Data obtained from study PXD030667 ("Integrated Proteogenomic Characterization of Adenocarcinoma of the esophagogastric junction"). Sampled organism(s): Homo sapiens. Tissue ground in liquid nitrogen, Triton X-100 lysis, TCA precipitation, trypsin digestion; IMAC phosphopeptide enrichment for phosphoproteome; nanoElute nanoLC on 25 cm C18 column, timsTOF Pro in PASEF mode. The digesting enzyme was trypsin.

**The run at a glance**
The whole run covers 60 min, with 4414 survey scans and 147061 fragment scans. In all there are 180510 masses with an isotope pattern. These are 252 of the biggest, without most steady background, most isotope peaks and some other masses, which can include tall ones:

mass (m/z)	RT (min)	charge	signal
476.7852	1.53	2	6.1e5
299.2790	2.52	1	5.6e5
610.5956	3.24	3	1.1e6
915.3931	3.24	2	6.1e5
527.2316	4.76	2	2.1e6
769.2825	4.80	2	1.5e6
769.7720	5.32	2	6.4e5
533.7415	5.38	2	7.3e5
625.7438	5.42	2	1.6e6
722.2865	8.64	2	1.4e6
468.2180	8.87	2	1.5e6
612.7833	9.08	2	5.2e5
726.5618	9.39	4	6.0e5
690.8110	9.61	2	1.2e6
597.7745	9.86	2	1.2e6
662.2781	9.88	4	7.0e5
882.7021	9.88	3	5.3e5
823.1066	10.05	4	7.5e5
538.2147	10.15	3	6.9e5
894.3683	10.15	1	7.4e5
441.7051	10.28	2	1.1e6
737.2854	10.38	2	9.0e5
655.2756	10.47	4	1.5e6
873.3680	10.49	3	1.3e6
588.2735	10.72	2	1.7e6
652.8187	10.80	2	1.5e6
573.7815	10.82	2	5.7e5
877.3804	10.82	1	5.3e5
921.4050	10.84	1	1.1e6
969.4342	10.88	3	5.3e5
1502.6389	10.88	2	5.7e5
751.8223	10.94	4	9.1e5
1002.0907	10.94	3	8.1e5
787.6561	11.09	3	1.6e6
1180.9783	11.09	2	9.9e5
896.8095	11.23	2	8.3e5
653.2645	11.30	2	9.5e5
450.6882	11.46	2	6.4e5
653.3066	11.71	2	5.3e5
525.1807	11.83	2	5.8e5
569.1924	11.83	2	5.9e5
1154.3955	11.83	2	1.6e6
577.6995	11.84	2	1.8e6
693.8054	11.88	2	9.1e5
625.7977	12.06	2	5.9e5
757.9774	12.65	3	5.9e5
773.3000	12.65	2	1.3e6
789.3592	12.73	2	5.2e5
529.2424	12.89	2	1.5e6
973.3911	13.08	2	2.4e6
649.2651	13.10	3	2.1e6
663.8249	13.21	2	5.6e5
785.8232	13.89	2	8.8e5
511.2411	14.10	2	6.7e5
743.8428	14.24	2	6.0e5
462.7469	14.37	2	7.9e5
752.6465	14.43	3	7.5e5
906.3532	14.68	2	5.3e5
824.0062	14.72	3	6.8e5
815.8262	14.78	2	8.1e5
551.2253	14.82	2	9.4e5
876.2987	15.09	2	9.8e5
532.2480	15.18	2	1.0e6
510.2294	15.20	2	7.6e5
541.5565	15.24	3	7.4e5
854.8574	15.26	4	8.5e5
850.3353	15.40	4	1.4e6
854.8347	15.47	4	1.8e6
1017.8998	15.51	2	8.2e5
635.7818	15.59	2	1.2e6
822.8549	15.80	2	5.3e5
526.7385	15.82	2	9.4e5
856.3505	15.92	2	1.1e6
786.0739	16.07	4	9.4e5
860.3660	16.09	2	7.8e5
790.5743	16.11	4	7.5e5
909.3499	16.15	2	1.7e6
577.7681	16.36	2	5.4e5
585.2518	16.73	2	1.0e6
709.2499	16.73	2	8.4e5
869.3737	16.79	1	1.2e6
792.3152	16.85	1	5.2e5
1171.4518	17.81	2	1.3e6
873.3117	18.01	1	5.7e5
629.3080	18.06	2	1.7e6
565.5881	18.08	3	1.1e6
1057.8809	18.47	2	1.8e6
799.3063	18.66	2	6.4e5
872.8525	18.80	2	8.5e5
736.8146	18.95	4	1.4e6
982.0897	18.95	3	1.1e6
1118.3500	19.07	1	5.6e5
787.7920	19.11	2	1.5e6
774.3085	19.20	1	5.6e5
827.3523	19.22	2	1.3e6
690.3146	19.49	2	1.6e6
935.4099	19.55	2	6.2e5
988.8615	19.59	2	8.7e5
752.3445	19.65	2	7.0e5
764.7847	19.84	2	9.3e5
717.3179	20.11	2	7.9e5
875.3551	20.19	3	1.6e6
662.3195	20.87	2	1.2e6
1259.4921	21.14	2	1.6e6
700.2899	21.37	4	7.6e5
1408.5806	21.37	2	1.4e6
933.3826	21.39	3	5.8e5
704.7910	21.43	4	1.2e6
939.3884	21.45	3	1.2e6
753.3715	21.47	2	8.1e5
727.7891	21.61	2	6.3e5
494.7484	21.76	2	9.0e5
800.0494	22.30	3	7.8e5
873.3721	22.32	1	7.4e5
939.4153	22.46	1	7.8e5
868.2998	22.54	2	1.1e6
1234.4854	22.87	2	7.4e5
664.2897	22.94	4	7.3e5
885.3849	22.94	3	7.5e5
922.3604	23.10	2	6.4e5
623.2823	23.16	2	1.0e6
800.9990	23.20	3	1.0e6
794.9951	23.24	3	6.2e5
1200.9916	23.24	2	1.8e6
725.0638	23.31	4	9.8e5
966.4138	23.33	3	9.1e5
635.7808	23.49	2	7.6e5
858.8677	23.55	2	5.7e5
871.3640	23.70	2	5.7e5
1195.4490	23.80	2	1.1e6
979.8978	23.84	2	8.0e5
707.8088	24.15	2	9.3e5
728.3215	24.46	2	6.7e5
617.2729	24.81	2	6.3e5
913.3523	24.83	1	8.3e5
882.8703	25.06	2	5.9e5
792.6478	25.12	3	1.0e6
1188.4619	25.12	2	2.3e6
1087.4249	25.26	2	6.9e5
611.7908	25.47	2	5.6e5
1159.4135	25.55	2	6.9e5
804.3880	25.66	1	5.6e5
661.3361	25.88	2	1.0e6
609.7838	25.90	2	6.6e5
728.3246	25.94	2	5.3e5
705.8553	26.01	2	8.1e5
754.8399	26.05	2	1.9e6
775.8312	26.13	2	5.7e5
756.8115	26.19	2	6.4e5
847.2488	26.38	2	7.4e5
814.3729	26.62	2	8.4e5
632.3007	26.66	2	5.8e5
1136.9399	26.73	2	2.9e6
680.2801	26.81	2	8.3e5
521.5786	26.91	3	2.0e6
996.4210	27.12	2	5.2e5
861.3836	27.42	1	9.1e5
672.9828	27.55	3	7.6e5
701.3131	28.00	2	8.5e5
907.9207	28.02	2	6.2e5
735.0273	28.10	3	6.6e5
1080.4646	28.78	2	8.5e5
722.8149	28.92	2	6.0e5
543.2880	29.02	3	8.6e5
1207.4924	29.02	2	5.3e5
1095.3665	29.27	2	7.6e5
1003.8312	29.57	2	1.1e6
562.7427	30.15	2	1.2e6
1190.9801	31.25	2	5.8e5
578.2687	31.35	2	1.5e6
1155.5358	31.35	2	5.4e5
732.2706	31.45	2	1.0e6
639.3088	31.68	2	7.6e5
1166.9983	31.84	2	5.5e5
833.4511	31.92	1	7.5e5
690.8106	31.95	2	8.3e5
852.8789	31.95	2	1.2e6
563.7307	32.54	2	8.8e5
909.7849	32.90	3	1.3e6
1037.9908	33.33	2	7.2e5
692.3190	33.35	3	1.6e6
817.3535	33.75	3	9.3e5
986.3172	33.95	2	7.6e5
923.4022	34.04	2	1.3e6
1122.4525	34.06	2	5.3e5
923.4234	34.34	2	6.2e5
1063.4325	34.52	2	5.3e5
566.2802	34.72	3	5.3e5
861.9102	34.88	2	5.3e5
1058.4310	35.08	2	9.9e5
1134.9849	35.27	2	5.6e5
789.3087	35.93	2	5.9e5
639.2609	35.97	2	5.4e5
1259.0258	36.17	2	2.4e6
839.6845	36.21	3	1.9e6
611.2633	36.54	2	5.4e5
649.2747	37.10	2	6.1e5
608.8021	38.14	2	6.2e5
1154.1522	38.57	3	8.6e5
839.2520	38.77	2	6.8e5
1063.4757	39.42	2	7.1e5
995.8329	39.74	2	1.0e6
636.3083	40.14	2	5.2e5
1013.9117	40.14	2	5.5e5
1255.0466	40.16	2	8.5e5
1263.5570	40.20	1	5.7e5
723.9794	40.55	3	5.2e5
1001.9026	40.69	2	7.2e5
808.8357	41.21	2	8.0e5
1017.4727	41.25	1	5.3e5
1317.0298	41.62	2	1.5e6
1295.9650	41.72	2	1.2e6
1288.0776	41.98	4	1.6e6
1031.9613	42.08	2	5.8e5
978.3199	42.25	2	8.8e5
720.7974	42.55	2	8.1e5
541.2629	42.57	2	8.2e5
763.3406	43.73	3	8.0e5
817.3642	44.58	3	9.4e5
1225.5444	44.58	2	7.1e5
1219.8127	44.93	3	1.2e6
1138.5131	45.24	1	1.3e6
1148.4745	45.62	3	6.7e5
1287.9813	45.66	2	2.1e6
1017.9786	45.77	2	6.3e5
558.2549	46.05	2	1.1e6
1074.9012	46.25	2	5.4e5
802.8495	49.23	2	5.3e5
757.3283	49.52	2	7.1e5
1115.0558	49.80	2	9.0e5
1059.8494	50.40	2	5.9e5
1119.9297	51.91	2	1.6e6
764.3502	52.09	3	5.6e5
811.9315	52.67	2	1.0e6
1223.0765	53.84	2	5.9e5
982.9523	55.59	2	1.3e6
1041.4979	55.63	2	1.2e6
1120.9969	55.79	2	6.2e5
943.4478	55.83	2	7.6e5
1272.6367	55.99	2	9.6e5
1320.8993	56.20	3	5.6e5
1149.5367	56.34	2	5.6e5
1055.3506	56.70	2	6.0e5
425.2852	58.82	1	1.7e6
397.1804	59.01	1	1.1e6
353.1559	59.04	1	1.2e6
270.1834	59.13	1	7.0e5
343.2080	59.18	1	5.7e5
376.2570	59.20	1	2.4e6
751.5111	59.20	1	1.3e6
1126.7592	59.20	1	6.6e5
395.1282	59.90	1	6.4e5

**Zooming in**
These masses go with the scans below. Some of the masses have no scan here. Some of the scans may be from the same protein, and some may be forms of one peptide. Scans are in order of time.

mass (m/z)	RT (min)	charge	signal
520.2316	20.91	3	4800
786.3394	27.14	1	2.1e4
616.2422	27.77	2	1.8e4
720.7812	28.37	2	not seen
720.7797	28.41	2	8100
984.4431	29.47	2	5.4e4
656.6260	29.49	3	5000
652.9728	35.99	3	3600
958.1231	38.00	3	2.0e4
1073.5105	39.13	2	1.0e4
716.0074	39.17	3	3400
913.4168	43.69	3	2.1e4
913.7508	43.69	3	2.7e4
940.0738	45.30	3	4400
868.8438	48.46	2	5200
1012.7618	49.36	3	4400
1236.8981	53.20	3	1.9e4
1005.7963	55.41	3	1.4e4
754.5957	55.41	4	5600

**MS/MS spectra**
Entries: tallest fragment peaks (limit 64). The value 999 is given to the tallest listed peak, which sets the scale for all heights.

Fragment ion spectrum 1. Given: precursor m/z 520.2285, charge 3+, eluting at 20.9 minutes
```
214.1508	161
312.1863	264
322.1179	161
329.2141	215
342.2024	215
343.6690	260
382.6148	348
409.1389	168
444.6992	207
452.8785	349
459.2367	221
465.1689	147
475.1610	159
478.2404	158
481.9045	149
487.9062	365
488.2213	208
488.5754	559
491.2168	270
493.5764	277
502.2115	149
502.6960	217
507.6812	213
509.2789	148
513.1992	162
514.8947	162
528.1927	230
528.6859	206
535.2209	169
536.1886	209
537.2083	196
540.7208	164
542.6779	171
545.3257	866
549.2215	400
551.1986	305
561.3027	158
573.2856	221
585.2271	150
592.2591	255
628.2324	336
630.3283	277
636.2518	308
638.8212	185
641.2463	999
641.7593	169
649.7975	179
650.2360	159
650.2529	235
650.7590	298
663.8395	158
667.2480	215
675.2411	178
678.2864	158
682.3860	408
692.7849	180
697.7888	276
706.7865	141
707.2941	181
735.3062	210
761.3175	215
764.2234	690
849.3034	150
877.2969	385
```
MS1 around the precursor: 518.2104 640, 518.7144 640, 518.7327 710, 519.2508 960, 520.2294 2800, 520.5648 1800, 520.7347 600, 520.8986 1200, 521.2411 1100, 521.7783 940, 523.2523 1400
Peak labels: 545.3257 is y5, 682.3860 is y6, 452.8785 is y11³⁺, 764.2234 is b6, 382.6148 is b6²⁺, 877.2969 is b7, 507.6812 is b8²⁺, 551.1986 is b9²⁺, 650.2529 is b11²⁺, 706.7865 is b12²⁺, 561.3027 is y10-H3PO4²⁺, 322.1179 is b3-H2O, 409.1389 is b4-H3PO4, 537.2083 is b5-H3PO4, 502.2115 is b9-H3PO4²⁺, 542.6779 is b9-NH3²⁺, 641.2463 is b11-H2O²⁺, 697.7888 is b12-H2O²⁺, 849.3034 is a7, 650.7590 is b11²⁺ iso1, 707.2941 is b12²⁺ iso1
Rank 1: SDHS(+79.97)QELHSPTLK
Confidence: 65%
Other possibilities: S(+79.97)DHSQELHSPTLK (30%)

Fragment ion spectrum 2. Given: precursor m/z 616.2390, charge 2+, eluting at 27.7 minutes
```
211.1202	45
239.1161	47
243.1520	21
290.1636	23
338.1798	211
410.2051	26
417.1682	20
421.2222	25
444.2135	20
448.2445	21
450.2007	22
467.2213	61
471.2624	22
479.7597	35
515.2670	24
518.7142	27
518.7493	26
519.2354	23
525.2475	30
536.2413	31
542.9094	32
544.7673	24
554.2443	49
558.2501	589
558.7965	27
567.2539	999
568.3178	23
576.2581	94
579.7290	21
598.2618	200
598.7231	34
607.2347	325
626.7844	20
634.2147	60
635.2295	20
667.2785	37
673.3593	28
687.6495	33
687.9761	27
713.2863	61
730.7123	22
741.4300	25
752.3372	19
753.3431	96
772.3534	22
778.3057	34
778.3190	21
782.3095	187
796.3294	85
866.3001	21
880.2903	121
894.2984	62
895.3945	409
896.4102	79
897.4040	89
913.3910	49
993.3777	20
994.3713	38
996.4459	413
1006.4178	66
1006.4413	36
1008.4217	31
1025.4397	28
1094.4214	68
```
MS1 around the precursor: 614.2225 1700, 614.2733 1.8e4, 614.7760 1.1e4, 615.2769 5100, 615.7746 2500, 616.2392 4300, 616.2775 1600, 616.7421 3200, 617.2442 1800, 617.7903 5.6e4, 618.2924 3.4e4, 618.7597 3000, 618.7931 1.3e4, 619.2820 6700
Peak labels: 338.1798 is y2, 467.2213 is y3, 598.2618 is y4, 713.2863 is y5, 880.2903 is y6, 993.3777 is y7, 1094.4214 is y8, 239.1161 is b2, 634.2147 is b5, 894.2984 is b7, 450.2007 is y3-NH3, 782.3095 is y6-H3PO4, 895.3945 is y7-H3PO4, 996.4459 is y8-H3PO4, 421.2222 is b4-H3PO4, 536.2413 is b5-H3PO4, 667.2785 is b6-H3PO4, 796.3294 is b7-H3PO4, 211.1202 is a2, 866.3001 is a7, 567.2539 is parent-H3PO4²⁺, 607.2347 is parent-H2O²⁺
Rank 1: HTLS(+79.97)DMEYR
Confidence: 99%

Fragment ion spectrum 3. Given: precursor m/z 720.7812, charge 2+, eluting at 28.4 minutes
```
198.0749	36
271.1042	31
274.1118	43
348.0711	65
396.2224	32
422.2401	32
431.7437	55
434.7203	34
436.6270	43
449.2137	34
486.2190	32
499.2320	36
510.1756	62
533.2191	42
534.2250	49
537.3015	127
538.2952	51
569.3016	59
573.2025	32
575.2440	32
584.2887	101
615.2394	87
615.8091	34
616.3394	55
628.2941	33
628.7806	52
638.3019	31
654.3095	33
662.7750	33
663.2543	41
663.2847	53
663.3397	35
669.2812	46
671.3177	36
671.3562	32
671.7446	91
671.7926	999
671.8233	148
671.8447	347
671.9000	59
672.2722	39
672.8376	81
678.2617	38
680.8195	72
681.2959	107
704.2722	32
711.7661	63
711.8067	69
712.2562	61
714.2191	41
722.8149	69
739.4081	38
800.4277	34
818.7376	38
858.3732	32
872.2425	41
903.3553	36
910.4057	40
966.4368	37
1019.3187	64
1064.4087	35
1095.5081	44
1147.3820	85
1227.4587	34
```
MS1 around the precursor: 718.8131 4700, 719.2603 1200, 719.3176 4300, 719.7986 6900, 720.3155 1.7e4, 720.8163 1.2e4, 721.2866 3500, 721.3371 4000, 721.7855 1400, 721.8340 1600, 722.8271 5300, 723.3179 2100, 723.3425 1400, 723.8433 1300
Peak labels: 422.2401 is y3, 569.3016 is y4, 872.2425 is b7, 436.6270 is b7²⁺, 1019.3187 is b8, 510.1756 is b8²⁺, 1147.3820 is b9, 573.2025 is b5-NH3, 671.7926 is parent-H3PO4²⁺, 711.7661 is parent-H2O²⁺, 712.2562 is parent-NH3²⁺
Rank 1: REGSC(+57.02)S(+79.97)DFQFK
Confidence: 60%
Other possibilities: REGS(+79.97)C(+57.02)SDFQFK (25%)

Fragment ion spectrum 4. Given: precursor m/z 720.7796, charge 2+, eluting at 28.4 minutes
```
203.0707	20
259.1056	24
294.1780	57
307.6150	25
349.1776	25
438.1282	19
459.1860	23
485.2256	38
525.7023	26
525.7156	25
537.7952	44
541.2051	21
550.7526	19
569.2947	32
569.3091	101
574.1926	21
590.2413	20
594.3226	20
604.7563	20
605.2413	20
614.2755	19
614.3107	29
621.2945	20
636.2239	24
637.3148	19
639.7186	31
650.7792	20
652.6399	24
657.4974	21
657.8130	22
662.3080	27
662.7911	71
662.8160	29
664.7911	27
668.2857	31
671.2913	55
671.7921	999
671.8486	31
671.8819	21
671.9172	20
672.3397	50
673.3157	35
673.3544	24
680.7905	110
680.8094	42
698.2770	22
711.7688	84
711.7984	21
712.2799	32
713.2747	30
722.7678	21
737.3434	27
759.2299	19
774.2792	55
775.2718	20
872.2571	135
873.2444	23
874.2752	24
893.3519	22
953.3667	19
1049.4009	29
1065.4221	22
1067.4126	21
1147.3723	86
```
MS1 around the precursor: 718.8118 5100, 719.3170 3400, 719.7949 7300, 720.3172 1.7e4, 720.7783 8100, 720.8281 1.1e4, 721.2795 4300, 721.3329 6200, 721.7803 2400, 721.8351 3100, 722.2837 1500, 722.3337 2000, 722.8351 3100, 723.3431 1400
Peak labels: 294.1780 is y2, 569.3091 is y4, 590.2413 is b5, 872.2571 is b7, 1147.3723 is b9, 574.1926 is b9²⁺, 774.2792 is b7-H3PO4, 1049.4009 is b9-H3PO4, 671.7921 is parent-H3PO4²⁺, 711.7688 is parent-H2O²⁺, 712.2799 is parent-NH3²⁺
Rank 1: REGSC(+57.02)S(+79.97)DFQFK
Confidence: 75%
Other possibilities: REGS(+79.97)C(+57.02)SDFQFK (15%)

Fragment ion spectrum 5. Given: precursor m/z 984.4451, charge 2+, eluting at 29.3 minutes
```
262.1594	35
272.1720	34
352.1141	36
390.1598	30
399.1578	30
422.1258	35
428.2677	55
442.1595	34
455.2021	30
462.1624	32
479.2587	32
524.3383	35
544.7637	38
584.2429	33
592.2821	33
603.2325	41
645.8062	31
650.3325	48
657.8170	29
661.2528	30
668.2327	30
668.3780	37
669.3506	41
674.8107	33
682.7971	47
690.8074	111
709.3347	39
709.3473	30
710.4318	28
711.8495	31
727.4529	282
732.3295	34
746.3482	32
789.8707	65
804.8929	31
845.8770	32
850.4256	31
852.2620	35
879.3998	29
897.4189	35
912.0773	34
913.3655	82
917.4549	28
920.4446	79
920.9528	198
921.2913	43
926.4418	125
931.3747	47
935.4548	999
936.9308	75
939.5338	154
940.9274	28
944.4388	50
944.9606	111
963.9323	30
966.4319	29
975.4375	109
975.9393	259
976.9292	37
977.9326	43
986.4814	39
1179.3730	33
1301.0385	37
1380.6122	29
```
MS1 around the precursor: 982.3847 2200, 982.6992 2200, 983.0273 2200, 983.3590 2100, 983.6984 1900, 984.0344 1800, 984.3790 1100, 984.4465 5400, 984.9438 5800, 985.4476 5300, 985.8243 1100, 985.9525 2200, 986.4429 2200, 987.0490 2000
Peak labels: 272.1720 is y2, 428.2677 is y3, 727.4529 is y6, 939.5338 is y8, 645.8062 is y11²⁺, 746.3482 is y14²⁺, 789.8707 is y15²⁺, 897.4189 is y17²⁺, 940.9274 is y18²⁺, 390.1598 is b4, 524.3383 is y4-NH3, 710.4318 is y6-NH3, 544.7637 is y9-H2O²⁺, 709.3347 is y13-NH3²⁺, 804.8929 is y16-H3PO4²⁺, 603.2325 is b7-H2O, 661.2528 is b8-NH3, 931.3747 is b11-H3PO4, 935.4548 is parent-H3PO4²⁺, 975.4375 is parent-H2O²⁺, 975.9393 is parent-NH3²⁺
Rank 1: SSSQSGSGPSS(+79.97)PDSVLRPR
Confidence: 90%
Other possibilities: SSSQSGSGPS(+79.97)SPDSVLRPR (5%)

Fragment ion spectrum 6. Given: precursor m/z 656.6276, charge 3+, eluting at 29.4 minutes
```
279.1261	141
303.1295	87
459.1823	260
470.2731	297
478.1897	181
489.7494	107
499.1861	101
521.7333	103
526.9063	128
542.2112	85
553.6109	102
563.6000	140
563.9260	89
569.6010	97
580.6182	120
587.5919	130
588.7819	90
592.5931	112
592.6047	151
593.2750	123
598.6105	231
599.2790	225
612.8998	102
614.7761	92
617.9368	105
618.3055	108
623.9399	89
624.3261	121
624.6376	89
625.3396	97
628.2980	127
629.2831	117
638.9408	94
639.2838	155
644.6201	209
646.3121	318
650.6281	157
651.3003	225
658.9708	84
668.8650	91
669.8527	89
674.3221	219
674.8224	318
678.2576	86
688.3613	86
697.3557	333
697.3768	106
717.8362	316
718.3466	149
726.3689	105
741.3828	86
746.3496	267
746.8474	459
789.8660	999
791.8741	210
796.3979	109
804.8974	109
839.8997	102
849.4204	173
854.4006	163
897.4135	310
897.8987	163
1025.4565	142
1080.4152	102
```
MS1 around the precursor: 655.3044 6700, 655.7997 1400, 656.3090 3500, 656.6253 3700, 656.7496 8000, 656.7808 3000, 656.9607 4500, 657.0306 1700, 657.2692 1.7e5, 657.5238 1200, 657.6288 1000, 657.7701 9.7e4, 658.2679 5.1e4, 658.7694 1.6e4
Same neutral mass as scan 5, at another charge and at about the same time. The peaks in common include that scan's y14²⁺, y15²⁺ and y17²⁺.
Peak labels: 470.2731 is y8²⁺, 674.3221 is y12²⁺, 717.8362 is y13²⁺, 746.3496 is y14²⁺, 789.8660 is y15²⁺, 569.6010 is y16³⁺, 897.4135 is y17²⁺, 598.6105 is y17³⁺, 678.2576 is b8, 588.7819 is y10-NH3²⁺, 625.3396 is y12-H3PO4²⁺, 697.3557 is y14-H3PO4²⁺, 804.8974 is y16-H3PO4²⁺, 459.1823 is b5-H2O, 650.6281 is parent-H2O³⁺, 303.1295 is internal SSQ, 674.8224 is y12²⁺ iso1, 746.8474 is y14²⁺ iso1
Rank 1: SSSQSGSGPSS(+79.97)PDSVLRPR
Confidence: 70%
Other possibilities: SSSQSGSGPS(+79.97)SPDSVLRPR (20%)

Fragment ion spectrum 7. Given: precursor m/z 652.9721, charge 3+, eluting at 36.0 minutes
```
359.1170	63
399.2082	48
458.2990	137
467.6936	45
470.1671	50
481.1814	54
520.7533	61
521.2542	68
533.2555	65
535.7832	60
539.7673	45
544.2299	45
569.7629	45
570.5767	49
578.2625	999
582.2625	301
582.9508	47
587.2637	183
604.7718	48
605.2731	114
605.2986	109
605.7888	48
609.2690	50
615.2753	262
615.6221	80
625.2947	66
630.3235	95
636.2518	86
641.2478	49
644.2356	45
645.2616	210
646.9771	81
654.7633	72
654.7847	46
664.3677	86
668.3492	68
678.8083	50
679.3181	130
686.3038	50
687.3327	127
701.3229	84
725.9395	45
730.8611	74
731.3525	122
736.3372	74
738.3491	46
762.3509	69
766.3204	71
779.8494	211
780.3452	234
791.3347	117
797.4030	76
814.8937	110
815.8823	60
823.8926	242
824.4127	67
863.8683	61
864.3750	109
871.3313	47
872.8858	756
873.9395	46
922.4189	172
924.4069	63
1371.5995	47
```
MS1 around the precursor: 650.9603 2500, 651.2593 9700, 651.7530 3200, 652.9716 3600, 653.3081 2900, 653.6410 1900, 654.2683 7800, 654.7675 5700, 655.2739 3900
Peak labels: 458.2990 is y4, 625.2947 is y5, 762.3509 is y6, 678.8083 is y11²⁺, 736.3372 is y12²⁺, 779.8494 is y13²⁺, 872.8858 is y14²⁺, 582.2625 is y14³⁺, 922.4189 is y15²⁺, 738.3491 is b6, 664.3677 is y6-H3PO4, 687.3327 is y12-H3PO4²⁺, 730.8611 is y13-H3PO4²⁺, 823.8926 is y14-H3PO4²⁺, 863.8683 is y14-H2O²⁺, 864.3750 is y14-NH3²⁺, 701.3229 is b12-H3PO4²⁺, 646.9771 is parent-H2O³⁺, 780.3452 is y13²⁺ iso1
Rank 1: LVWSDHSQELHS(+79.97)PTLK
Confidence: 99%

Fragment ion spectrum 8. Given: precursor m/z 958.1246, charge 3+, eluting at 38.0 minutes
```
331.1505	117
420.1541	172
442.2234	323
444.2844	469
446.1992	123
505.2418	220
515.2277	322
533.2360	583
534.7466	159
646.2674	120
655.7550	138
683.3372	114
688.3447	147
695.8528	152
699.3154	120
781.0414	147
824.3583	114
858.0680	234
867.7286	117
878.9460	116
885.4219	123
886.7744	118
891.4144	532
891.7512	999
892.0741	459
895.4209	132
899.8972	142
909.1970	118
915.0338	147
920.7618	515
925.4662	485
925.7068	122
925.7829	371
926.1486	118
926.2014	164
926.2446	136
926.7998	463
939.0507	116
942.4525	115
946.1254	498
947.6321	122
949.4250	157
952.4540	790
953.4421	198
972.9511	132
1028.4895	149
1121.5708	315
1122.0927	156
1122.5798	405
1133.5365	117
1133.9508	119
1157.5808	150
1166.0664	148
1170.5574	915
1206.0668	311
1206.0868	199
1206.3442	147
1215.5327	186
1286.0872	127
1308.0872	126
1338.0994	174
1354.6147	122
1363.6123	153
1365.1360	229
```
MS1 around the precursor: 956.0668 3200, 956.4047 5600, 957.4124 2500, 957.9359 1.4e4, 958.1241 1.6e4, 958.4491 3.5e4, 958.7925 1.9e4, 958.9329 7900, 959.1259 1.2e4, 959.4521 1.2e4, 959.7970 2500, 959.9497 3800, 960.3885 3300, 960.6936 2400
Peak labels: 444.2844 is y4, 1170.5574 is y20²⁺, 1206.0868 is y21²⁺, 1286.0872 is y22²⁺, 891.4144 is y23³⁺, 533.2360 is b5, 1363.6123 is b24²⁺, 1121.5708 is y20-H3PO4²⁺, 515.2277 is b5-H2O, 699.3154 is b7-H2O, 1166.0664 is b21-H3PO4²⁺, 1354.6147 is b24-H2O²⁺, 505.2418 is a5, 925.4662 is parent-H3PO4³⁺, 952.4540 is parent-NH3³⁺, 420.1541 is internal STC(+57.02)A, 891.7512 is y23³⁺ iso1
Rank 1: ISTC(+57.02)APSTLHITQNTEQELHS(+79.97)PTVK
Confidence: 55%

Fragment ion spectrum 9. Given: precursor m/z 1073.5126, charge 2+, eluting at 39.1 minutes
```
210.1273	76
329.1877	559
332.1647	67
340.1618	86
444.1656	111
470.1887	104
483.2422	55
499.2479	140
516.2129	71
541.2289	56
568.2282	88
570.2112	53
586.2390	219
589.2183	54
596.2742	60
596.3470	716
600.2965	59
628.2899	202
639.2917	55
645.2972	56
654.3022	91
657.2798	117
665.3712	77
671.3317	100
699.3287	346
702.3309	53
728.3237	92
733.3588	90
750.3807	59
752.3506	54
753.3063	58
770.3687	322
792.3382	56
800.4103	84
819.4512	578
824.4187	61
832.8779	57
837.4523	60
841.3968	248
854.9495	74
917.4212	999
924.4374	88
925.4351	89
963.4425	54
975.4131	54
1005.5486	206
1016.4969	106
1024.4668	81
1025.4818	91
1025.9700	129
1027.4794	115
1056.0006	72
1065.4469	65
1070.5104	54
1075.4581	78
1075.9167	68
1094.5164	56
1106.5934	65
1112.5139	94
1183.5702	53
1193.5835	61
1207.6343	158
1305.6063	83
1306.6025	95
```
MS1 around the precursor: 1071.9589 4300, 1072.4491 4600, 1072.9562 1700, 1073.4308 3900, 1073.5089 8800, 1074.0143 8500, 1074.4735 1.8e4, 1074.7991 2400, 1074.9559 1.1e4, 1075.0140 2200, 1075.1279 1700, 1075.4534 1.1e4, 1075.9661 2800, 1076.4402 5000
Peak labels: 329.1877 is y3, 596.3470 is y6, 917.4212 is y9, 1016.4969 is y10, 1305.6063 is y13, 499.2479 is b6, 628.2899 is b7, 699.3287 is b8, 770.3687 is b9, 841.3968 is b10, 665.3712 is y7-H3PO4, 819.4512 is y9-H3PO4, 1005.5486 is y11-H3PO4, 1106.5934 is y12-H3PO4, 1207.6343 is y13-H3PO4, 752.3506 is b9-H2O, 924.4374 is b11-H2O, 1025.4818 is b12-H2O, 1112.5139 is b13-H2O, 600.2965 is a7, 671.3317 is a8, 925.4351 is b11-H2O iso1, 1306.6025 is y13 iso1
Rank 1: LAAGGEEAAATTSVPGS(+79.97)PGLPGR
Confidence: 99%

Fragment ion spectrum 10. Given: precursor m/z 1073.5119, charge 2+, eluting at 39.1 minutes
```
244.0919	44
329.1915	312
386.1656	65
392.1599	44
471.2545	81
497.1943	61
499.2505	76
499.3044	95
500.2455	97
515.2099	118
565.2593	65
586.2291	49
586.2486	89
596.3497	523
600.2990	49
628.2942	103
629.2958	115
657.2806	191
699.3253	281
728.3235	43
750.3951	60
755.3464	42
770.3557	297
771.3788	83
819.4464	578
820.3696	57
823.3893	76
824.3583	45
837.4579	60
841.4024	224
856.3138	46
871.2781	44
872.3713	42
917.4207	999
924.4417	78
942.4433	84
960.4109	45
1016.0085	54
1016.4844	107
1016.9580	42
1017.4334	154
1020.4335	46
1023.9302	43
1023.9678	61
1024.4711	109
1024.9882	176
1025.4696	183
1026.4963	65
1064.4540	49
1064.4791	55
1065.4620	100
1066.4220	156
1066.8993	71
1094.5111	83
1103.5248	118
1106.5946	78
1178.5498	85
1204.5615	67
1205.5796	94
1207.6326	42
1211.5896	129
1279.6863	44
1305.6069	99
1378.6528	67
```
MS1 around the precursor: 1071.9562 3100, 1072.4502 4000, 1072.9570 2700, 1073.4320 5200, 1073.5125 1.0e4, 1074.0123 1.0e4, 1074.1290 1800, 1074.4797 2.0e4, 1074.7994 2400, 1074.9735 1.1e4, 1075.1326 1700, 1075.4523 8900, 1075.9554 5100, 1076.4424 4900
The same precursor as scan 9 and at about the same time. Shared peaks include that scan's b8, b9, b10, y3, y6, y9, y10 and y13.
Peak labels: 329.1915 is y3, 499.3044 is y5, 596.3497 is y6, 820.3696 is y8, 917.4207 is y9, 1016.4844 is y10, 1103.5248 is y11, 1204.5615 is y12, 1305.6069 is y13, 1016.9580 is y22²⁺, 499.2505 is b6, 628.2942 is b7, 699.3253 is b8, 770.3557 is b9, 841.4024 is b10, 942.4433 is b11, 819.4464 is y9-H3PO4, 1106.5946 is y12-H3PO4, 1207.6326 is y13-H3PO4, 823.3893 is b10-H2O, 924.4417 is b11-H2O, 1025.4696 is b12-H2O, 1211.5896 is b14-H2O, 471.2545 is a6, 600.2990 is a7, 244.0919 is internal GGE
Rank 1: LAAGGEEAAATTSVPGS(+79.97)PGLPGR
Confidence: 99%

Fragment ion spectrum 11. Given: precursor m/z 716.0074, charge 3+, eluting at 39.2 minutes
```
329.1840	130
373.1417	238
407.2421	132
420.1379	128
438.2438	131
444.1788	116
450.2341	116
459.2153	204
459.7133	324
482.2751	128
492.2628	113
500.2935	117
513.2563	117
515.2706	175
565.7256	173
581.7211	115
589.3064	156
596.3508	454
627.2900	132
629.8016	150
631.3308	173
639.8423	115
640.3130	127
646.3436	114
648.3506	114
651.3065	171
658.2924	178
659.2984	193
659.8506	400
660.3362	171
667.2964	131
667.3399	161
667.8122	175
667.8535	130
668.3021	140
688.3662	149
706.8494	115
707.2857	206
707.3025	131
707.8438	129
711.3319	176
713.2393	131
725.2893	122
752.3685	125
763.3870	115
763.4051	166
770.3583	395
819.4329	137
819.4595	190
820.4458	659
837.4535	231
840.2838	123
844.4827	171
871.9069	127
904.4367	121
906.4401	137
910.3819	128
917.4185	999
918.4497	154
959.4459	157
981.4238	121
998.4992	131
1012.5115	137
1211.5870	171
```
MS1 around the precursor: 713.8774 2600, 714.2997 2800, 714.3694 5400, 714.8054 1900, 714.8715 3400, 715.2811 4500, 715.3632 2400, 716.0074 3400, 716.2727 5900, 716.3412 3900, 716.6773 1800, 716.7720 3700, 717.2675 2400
The same neutral mass as scan 10, in a different charge state and at about the same time. Shared peaks include that scan's b9, y6 and y9.
Peak labels: 596.3508 is y6, 917.4185 is y9, 459.2153 is y9²⁺, 770.3583 is b9, 482.2751 is y5-NH3, 819.4595 is y9-H3PO4, 998.4992 is y10-H2O, 639.8423 is y14-H3PO4²⁺, 752.3685 is b9-H2O, 1211.5870 is b14-H2O
Rank 1: LAAGGEEAAATTSVPGS(+79.97)PGLPGR
Confidence: 60%

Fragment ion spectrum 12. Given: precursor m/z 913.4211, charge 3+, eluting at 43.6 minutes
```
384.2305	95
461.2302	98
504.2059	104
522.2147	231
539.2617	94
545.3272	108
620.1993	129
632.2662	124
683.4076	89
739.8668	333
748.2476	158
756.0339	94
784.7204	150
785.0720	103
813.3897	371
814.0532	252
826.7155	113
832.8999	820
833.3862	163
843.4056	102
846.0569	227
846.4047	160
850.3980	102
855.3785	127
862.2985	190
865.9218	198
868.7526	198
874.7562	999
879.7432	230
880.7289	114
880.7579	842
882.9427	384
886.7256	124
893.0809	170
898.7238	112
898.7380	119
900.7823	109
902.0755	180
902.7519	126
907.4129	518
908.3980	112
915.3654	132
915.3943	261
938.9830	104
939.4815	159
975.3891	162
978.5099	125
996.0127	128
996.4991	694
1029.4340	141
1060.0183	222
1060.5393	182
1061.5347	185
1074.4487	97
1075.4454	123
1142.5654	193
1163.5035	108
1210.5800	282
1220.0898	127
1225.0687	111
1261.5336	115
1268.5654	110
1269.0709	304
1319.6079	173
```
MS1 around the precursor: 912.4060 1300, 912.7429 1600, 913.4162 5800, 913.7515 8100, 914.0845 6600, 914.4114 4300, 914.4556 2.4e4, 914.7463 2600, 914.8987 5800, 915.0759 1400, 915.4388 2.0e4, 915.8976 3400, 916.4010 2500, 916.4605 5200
Peak labels: 545.3272 is y5, 739.8668 is y13²⁺, 832.8999 is y14²⁺, 938.9830 is y16²⁺, 996.0127 is y17²⁺, 1060.0183 is y18²⁺, 1225.0687 is y20²⁺, 1268.5654 is y21²⁺, 846.0569 is y21³⁺, 879.7432 is y22³⁺, 620.1993 is b5, 748.2476 is b6, 862.2985 is b7, 975.3891 is b8, 1074.4487 is b9, 880.7579 is parent-H3PO4³⁺, 907.4129 is parent-H2O³⁺, 939.4815 is y16²⁺ iso1, 1075.4454 is b9 iso1, 1269.0709 is y21²⁺ iso1
Rank 1: TTSSY(+79.97)QNLVWSDHSQELHSPTLK
Confidence: 80%
Other possibilities: TTSS(+79.97)YQNLVWSDHSQELHSPTLK (5%)

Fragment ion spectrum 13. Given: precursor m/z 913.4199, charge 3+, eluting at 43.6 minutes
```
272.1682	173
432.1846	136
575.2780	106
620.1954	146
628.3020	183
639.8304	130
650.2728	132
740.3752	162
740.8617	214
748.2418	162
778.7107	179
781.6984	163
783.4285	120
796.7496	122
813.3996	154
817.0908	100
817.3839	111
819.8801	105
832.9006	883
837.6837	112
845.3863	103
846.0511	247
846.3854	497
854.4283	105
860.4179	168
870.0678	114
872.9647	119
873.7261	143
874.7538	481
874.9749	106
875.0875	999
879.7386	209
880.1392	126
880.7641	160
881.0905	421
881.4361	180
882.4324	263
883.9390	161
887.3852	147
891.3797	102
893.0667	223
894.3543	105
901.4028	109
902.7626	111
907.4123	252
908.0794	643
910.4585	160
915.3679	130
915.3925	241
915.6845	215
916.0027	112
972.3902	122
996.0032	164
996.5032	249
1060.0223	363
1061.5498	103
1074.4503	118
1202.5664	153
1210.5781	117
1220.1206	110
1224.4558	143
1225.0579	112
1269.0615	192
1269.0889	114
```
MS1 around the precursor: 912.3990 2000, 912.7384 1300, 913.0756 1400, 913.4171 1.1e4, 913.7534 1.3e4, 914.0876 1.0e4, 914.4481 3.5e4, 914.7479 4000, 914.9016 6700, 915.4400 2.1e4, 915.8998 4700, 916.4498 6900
Peak labels: 832.9006 is y14²⁺, 882.4324 is y15²⁺, 996.0032 is y17²⁺, 1060.0223 is y18²⁺, 1225.0579 is y20²⁺, 846.0511 is y21³⁺, 879.7386 is y22³⁺, 620.1954 is b5, 748.2418 is b6, 1074.4503 is b9, 972.3902 is b16²⁺, 880.7641 is parent-H3PO4³⁺, 907.4123 is parent-H2O³⁺, 846.3854 is y21³⁺ iso1, 881.0905 is parent-H3PO4³⁺ iso1, 996.5032 is y17²⁺ iso1
Rank 1: TTSSY(+79.97)QNLVWSDHSQELHSPTLK
Confidence: 50%
Other possibilities: TTSS(+79.97)YQNLVWSDHSQELHSPTLK (15%); T(+79.97)TSSYQNLVWSDHSQELHSPTLK (15%); TTS(+79.97)SYQNLVWSDHSQELHSPTLK (5%)

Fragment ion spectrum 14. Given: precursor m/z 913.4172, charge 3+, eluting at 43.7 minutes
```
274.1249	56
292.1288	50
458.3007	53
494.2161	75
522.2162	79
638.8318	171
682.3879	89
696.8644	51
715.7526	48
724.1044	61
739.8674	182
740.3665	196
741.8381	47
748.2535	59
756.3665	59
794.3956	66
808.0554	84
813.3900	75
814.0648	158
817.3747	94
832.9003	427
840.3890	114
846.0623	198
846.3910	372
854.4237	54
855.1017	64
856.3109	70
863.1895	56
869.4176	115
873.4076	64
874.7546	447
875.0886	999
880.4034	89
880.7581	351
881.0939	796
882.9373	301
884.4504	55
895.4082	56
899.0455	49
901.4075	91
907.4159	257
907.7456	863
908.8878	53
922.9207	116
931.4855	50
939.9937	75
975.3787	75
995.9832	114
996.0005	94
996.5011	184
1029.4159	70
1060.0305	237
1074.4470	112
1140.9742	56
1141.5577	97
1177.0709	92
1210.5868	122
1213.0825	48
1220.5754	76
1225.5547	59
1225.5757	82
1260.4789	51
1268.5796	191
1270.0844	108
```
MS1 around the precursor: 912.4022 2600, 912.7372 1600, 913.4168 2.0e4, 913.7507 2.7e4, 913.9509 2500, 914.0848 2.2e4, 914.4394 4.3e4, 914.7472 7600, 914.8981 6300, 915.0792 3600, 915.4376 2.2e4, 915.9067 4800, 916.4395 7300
Peak labels: 458.3007 is y4, 682.3879 is y6, 638.8318 is y11²⁺, 739.8674 is y13²⁺, 832.9003 is y14²⁺, 996.0005 is y17²⁺, 1060.0305 is y18²⁺, 1141.5577 is y19²⁺, 1268.5796 is y21²⁺, 748.2535 is b6, 975.3787 is b8, 1074.4470 is b9, 1140.9742 is b19²⁺, 522.2162 is b5-H3PO4, 880.7581 is parent-H3PO4³⁺, 907.4159 is parent-H2O³⁺, 907.7456 is parent-NH3³⁺, 740.3665 is y13²⁺ iso1, 881.0939 is parent-H3PO4³⁺ iso1, 996.5011 is y17²⁺ iso1
Rank 1: TTSS(+79.97)YQNLVWSDHSQELHSPTLK
Confidence: 35%
Other possibilities: TTS(+79.97)SYQNLVWSDHSQELHSPTLK (30%); T(+79.97)TSSYQNLVWSDHSQELHSPTLK (10%); TTSSY(+79.97)QNLVWSDHSQELHSPTLK (10%)

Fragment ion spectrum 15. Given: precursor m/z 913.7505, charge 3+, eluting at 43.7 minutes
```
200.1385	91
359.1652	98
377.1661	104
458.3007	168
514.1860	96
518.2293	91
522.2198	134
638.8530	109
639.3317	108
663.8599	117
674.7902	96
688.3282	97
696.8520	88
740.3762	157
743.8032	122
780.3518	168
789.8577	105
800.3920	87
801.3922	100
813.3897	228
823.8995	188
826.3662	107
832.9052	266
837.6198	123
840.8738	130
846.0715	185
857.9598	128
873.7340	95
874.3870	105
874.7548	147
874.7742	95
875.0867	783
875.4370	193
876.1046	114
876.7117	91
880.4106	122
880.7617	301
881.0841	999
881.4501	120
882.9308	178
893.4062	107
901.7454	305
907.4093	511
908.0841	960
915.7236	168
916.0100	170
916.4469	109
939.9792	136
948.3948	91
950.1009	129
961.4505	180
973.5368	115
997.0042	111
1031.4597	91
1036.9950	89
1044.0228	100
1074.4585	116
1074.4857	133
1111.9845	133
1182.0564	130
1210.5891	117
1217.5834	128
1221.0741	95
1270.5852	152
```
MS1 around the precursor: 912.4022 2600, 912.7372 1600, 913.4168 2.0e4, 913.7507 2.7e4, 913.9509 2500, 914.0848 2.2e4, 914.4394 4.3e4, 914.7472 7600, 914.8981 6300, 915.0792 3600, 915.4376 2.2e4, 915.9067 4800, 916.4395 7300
Peak labels: 458.3007 is y4, 875.4370 is y7, 377.1661 is b4, 823.8995 is y14-H3PO4²⁺, 522.2198 is b5-H2O, 880.7617 is parent-H3PO4³⁺, 907.4093 is parent-H2O³⁺
Rank 1: TTSSYQNLVWSDHSQELHS(+79.97)PTLK as its M+1 isotope
Confidence: 25%

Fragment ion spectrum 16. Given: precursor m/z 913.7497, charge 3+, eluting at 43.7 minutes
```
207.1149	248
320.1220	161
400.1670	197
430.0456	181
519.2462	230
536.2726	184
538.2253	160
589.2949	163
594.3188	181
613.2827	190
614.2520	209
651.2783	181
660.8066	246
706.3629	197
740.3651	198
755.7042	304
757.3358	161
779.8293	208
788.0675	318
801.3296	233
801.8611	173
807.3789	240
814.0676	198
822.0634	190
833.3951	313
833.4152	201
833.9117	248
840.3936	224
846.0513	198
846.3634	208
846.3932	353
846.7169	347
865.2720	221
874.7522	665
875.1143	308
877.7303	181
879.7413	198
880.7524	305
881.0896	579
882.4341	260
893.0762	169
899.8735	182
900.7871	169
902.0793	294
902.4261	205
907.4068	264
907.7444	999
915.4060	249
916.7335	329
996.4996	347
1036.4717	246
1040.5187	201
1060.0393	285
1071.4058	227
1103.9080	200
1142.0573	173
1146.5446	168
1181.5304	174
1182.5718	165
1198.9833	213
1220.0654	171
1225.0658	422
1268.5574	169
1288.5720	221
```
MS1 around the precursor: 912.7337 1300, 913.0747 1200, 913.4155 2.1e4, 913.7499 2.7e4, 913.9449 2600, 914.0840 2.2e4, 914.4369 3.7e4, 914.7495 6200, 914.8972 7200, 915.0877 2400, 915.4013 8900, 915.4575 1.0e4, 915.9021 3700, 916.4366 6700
Peak labels: 882.4341 is y15²⁺, 1060.0393 is y18²⁺, 1181.5304 is y19²⁺, 1225.0658 is y20²⁺, 1268.5574 is y21²⁺, 846.0513 is y21³⁺, 880.7524 is parent-H3PO4³⁺, 907.4068 is parent-H2O³⁺, 907.7444 is parent-NH3³⁺, 846.3932 is y21³⁺ iso1, 881.0896 is parent-H3PO4³⁺ iso1
Rank 1: TTSSY(+79.97)QNLVWSDHSQELHSPTLK as its M+1 isotope
Confidence: 30%
Other possibilities: TTSSYQNLVWSDHSQELHS(+79.97)PTLK as its M+1 isotope (5%)

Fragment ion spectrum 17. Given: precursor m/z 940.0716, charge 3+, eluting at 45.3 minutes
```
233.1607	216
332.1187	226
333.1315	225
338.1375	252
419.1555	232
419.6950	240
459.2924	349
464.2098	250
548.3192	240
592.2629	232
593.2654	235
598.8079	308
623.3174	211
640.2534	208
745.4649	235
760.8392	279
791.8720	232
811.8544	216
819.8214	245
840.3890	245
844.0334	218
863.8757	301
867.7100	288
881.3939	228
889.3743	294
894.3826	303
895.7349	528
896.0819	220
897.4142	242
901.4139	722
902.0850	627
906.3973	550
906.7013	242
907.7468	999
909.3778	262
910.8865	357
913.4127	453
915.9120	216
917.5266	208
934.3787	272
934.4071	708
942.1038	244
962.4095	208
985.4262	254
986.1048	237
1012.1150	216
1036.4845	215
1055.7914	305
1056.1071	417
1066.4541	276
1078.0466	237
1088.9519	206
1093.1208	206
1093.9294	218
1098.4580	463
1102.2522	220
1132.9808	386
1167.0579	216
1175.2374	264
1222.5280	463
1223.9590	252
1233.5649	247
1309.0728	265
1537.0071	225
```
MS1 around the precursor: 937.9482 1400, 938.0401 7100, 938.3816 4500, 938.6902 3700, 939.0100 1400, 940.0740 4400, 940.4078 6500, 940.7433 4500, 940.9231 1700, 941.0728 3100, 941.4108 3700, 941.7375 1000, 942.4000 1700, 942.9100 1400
Peak labels: 819.8214 is y13²⁺, 962.4095 is y15²⁺, 906.3973 is y22³⁺, 863.8757 is y14-H3PO4²⁺, 913.4127 is y15-H3PO4²⁺, 1088.9519 is b18-NH3²⁺, 934.4071 is parent-NH3³⁺
Rank 1: TTSSYQNLVWSDHS(+79.97)QELHS(+79.97)PTLK
Confidence: 25%
Other possibilities: TTSSYQNLVWSDHSQELHS(+79.97)PT(+79.97)LK (15%); TTSSYQNLVWS(+79.97)DHSQELHS(+79.97)PTLK (15%)

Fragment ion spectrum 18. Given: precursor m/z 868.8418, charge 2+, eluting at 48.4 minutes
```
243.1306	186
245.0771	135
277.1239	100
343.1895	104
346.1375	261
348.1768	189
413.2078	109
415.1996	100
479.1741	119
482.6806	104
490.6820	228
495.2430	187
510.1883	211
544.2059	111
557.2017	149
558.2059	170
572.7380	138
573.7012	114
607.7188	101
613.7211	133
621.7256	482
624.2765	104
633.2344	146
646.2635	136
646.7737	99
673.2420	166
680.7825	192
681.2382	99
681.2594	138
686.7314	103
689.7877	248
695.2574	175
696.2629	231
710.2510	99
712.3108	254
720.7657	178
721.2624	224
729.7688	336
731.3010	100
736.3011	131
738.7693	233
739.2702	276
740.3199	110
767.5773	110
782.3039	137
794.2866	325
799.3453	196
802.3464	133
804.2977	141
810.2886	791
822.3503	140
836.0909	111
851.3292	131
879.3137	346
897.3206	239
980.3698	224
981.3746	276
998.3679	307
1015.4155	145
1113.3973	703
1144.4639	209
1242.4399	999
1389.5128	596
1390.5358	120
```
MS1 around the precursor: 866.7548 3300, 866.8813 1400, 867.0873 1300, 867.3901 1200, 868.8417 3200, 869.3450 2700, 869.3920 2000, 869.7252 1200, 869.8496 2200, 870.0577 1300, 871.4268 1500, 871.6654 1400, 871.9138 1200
Peak labels: 348.1768 is y3, 495.2430 is y4, 624.2765 is y5, 343.1895 is b2, 510.1883 is b3, 681.2594 is b5, 810.2886 is b6, 897.3206 is b7, 998.3679 is b8, 1113.3973 is b9, 557.2017 is b9²⁺, 1242.4399 is b10, 621.7256 is b10²⁺, 1389.5128 is b11, 695.2574 is b11²⁺, 738.7693 is b12²⁺, 243.1306 is y2-H2O, 822.3503 is y7-H2O, 712.3108 is b6-H3PO4, 799.3453 is b7-H3PO4, 879.3137 is b7-H2O, 980.3698 is b8-H2O, 490.6820 is b8-H2O²⁺, 1015.4155 is b9-H3PO4, 1144.4639 is b10-H3PO4, 572.7380 is b10-H3PO4²⁺, 646.2635 is b11-H3PO4²⁺, 689.7877 is b12-H3PO4²⁺, 729.7688 is b12-H2O²⁺, 794.2866 is b13-H2O²⁺, 245.0771 is internal DE, 479.1741 is internal DEFS, 739.2702 is b12²⁺ iso1, 981.3746 is b8-H2O iso1
Rank 1: RWS(+79.97)GNESTDEFSEL
Confidence: 99%

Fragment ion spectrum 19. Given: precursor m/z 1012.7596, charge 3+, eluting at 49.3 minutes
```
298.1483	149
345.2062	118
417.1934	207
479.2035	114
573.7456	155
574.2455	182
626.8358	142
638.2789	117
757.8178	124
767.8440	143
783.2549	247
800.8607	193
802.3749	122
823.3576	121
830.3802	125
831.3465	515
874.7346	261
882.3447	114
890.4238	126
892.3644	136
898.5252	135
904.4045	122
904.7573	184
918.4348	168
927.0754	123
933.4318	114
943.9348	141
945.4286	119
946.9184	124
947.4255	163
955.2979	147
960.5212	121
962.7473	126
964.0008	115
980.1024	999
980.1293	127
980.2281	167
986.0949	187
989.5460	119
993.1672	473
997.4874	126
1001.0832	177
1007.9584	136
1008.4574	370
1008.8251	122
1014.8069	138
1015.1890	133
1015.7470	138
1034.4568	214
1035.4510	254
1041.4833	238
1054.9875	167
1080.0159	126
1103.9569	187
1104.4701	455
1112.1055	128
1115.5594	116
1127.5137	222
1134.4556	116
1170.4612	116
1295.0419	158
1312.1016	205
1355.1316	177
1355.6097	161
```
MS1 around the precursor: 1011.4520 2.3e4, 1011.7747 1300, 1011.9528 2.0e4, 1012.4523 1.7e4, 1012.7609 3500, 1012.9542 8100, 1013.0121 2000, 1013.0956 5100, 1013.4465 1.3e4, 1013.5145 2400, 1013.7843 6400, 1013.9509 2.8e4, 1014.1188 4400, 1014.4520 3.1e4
Peak labels: 831.3465 is y7, 1041.4833 is y18²⁺, 1127.5137 is y20²⁺, 783.2549 is b7, 955.2979 is b9, 1295.0419 is y23-H2O²⁺, 980.1024 is parent-H3PO4³⁺
Rank 1: KEDGS(+79.97)ADGDPVQIDFIDSHVPGEDEER
Confidence: 60%

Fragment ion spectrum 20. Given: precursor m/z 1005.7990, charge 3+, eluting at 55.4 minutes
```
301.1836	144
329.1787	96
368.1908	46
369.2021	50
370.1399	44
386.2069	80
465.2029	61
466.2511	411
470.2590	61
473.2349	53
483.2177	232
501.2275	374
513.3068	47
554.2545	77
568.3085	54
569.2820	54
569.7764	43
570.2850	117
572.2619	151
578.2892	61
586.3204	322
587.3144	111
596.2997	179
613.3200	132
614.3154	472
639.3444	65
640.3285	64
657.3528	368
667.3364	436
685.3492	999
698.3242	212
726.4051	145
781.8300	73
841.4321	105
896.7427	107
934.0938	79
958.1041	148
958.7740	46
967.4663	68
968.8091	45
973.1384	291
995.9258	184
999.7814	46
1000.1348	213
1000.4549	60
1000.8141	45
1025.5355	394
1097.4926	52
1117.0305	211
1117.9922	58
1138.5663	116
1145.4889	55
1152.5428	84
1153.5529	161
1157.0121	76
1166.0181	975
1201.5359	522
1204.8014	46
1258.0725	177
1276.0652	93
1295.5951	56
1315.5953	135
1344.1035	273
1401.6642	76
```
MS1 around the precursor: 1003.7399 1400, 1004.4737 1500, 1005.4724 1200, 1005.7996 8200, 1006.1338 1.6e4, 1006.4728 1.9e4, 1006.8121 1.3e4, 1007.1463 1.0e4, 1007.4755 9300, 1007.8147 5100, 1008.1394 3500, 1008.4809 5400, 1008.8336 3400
Peak labels: 369.2021 is y3, 466.2511 is y4, 613.3200 is y5, 726.4051 is y6, 841.4321 is y7, 1138.5663 is y10, 569.7764 is y10²⁺, 698.3242 is y12²⁺, 781.8300 is y13²⁺, 995.9258 is y17²⁺, 1166.0181 is y20²⁺, 1201.5359 is y21²⁺, 1258.0725 is y22²⁺, 1315.5953 is y23²⁺, 1344.1035 is y24²⁺, 934.0938 is y25³⁺, 329.1787 is b4, 386.2069 is b5, 501.2275 is b6, 614.3154 is b7, 685.3492 is b8, 1025.5355 is b11, 1145.4889 is b22²⁺, 1117.0305 is y20-H3PO4²⁺, 1157.0121 is y20-H2O²⁺, 1152.5428 is y21-H3PO4²⁺, 368.1908 is b5-H2O, 483.2177 is b6-H2O, 596.2997 is b7-H2O, 667.3364 is b8-H2O, 301.1836 is a4, 473.2349 is a6, 586.3204 is a7, 657.3528 is a8, 973.1384 is parent-H3PO4³⁺, 999.7814 is parent-H2O³⁺, 1000.1348 is parent-NH3³⁺
Rank 1: GSALGDLAPSRPPSFS(+79.97)PC(+57.02)PAEDLFPGHR
Confidence: 85%
Other possibilities: GSALGDLAPSRPPS(+79.97)FSPC(+57.02)PAEDLFPGHR (15%)

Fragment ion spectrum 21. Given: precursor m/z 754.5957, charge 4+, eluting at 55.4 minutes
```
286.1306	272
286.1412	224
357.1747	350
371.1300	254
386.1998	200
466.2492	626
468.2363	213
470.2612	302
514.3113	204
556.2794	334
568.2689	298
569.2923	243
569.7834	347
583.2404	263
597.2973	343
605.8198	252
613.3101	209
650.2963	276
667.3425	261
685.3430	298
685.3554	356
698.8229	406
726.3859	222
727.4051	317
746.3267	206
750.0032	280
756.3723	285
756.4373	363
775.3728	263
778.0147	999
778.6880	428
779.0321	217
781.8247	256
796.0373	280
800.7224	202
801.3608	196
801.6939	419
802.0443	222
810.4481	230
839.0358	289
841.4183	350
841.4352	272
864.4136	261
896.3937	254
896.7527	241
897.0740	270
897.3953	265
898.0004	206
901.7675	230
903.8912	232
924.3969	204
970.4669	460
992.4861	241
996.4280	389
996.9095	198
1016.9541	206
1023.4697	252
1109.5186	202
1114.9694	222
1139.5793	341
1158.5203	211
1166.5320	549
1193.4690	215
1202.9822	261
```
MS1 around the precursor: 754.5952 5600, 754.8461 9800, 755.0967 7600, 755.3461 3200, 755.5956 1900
Same neutral mass as scan 20, at another charge and at about the same time. The peaks in common include that scan's b5, b8, y4, y5, y7, y10²⁺ and y13²⁺.
Peak labels: 466.2492 is y4, 613.3101 is y5, 841.4352 is y7, 970.4669 is y8, 569.7834 is y10²⁺, 781.8247 is y13²⁺, 801.3608 is y21³⁺, 896.3937 is y24³⁺, 386.1998 is b5, 685.3554 is b8, 1023.4697 is b20²⁺, 667.3425 is b8-H2O, 801.6939 is y21³⁺ iso1
Rank 1: GSALGDLAPSRPPSFS(+79.97)PC(+57.02)PAEDLFPGHR
Confidence: 75%

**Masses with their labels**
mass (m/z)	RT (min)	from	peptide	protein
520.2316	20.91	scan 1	SDHS(+79.97)QELHSPTLK (site uncertain)	POF1B
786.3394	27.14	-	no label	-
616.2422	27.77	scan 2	HTLS(+79.97)DMEYR	POF1B
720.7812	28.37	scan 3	REGSC(+57.02)S(+79.97)DFQFK (site uncertain)	POF1B
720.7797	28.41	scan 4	REGSC(+57.02)S(+79.97)DFQFK (site uncertain)	POF1B
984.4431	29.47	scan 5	SSSQSGSGPSS(+79.97)PDSVLRPR (site uncertain)	LRCH4
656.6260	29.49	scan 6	SSSQSGSGPSS(+79.97)PDSVLRPR (site uncertain)	LRCH4
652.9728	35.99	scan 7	LVWSDHSQELHS(+79.97)PTLK	POF1B
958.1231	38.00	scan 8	ISTC(+57.02)APSTLHITQNTEQELHS(+79.97)PTVK (uncertain)	POF1B, if the peptide is right
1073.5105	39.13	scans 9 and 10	LAAGGEEAAATTSVPGS(+79.97)PGLPGR	LRCH4
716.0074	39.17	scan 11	LAAGGEEAAATTSVPGS(+79.97)PGLPGR (uncertain)	LRCH4, if the peptide is right
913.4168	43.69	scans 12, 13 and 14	TTSSY(+79.97)QNLVWSDHSQELHSPTLK (site uncertain)	POF1B
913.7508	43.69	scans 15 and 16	TTSSY(+79.97)QNLVWSDHSQELHSPTLK as its M+1 isotope (only a guess)	POF1B, if the peptide is right
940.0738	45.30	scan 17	TTSSYQNLVWSDHS(+79.97)QELHS(+79.97)PTLK (only a guess)	POF1B, if the peptide is right
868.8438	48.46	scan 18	RWS(+79.97)GNESTDEFSEL	LRCH4
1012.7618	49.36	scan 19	KEDGS(+79.97)ADGDPVQIDFIDSHVPGEDEER (uncertain)	LRCH4, if the peptide is right
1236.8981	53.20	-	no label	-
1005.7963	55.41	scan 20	GSALGDLAPSRPPSFS(+79.97)PC(+57.02)PAEDLFPGHR (site uncertain)	LRCH4
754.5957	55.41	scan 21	GSALGDLAPSRPPSFS(+79.97)PC(+57.02)PAEDLFPGHR (uncertain)	LRCH4, if the peptide is right

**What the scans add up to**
- Scans 1, 2, 3, 4, 7, 12, 13 and 14: 5 peptides of Protein POF1B (POF1B, Q8WVV4). These scans cover residues 80-102, 410-418 and 492-502 of its 589 residues. Scans 8, 15, 16 and 17 may belong here too.
- Scans 5, 6, 9, 10, 18 and 20: 4 peptides of Leucine-rich repeat and calponin homology domain-containing protein 4 (LRCH4, O75427). These scans cover residues 9-31, 266-293, 311-324 and 511-529 of its 683 residues. Scans 11, 19 and 21 may belong here too.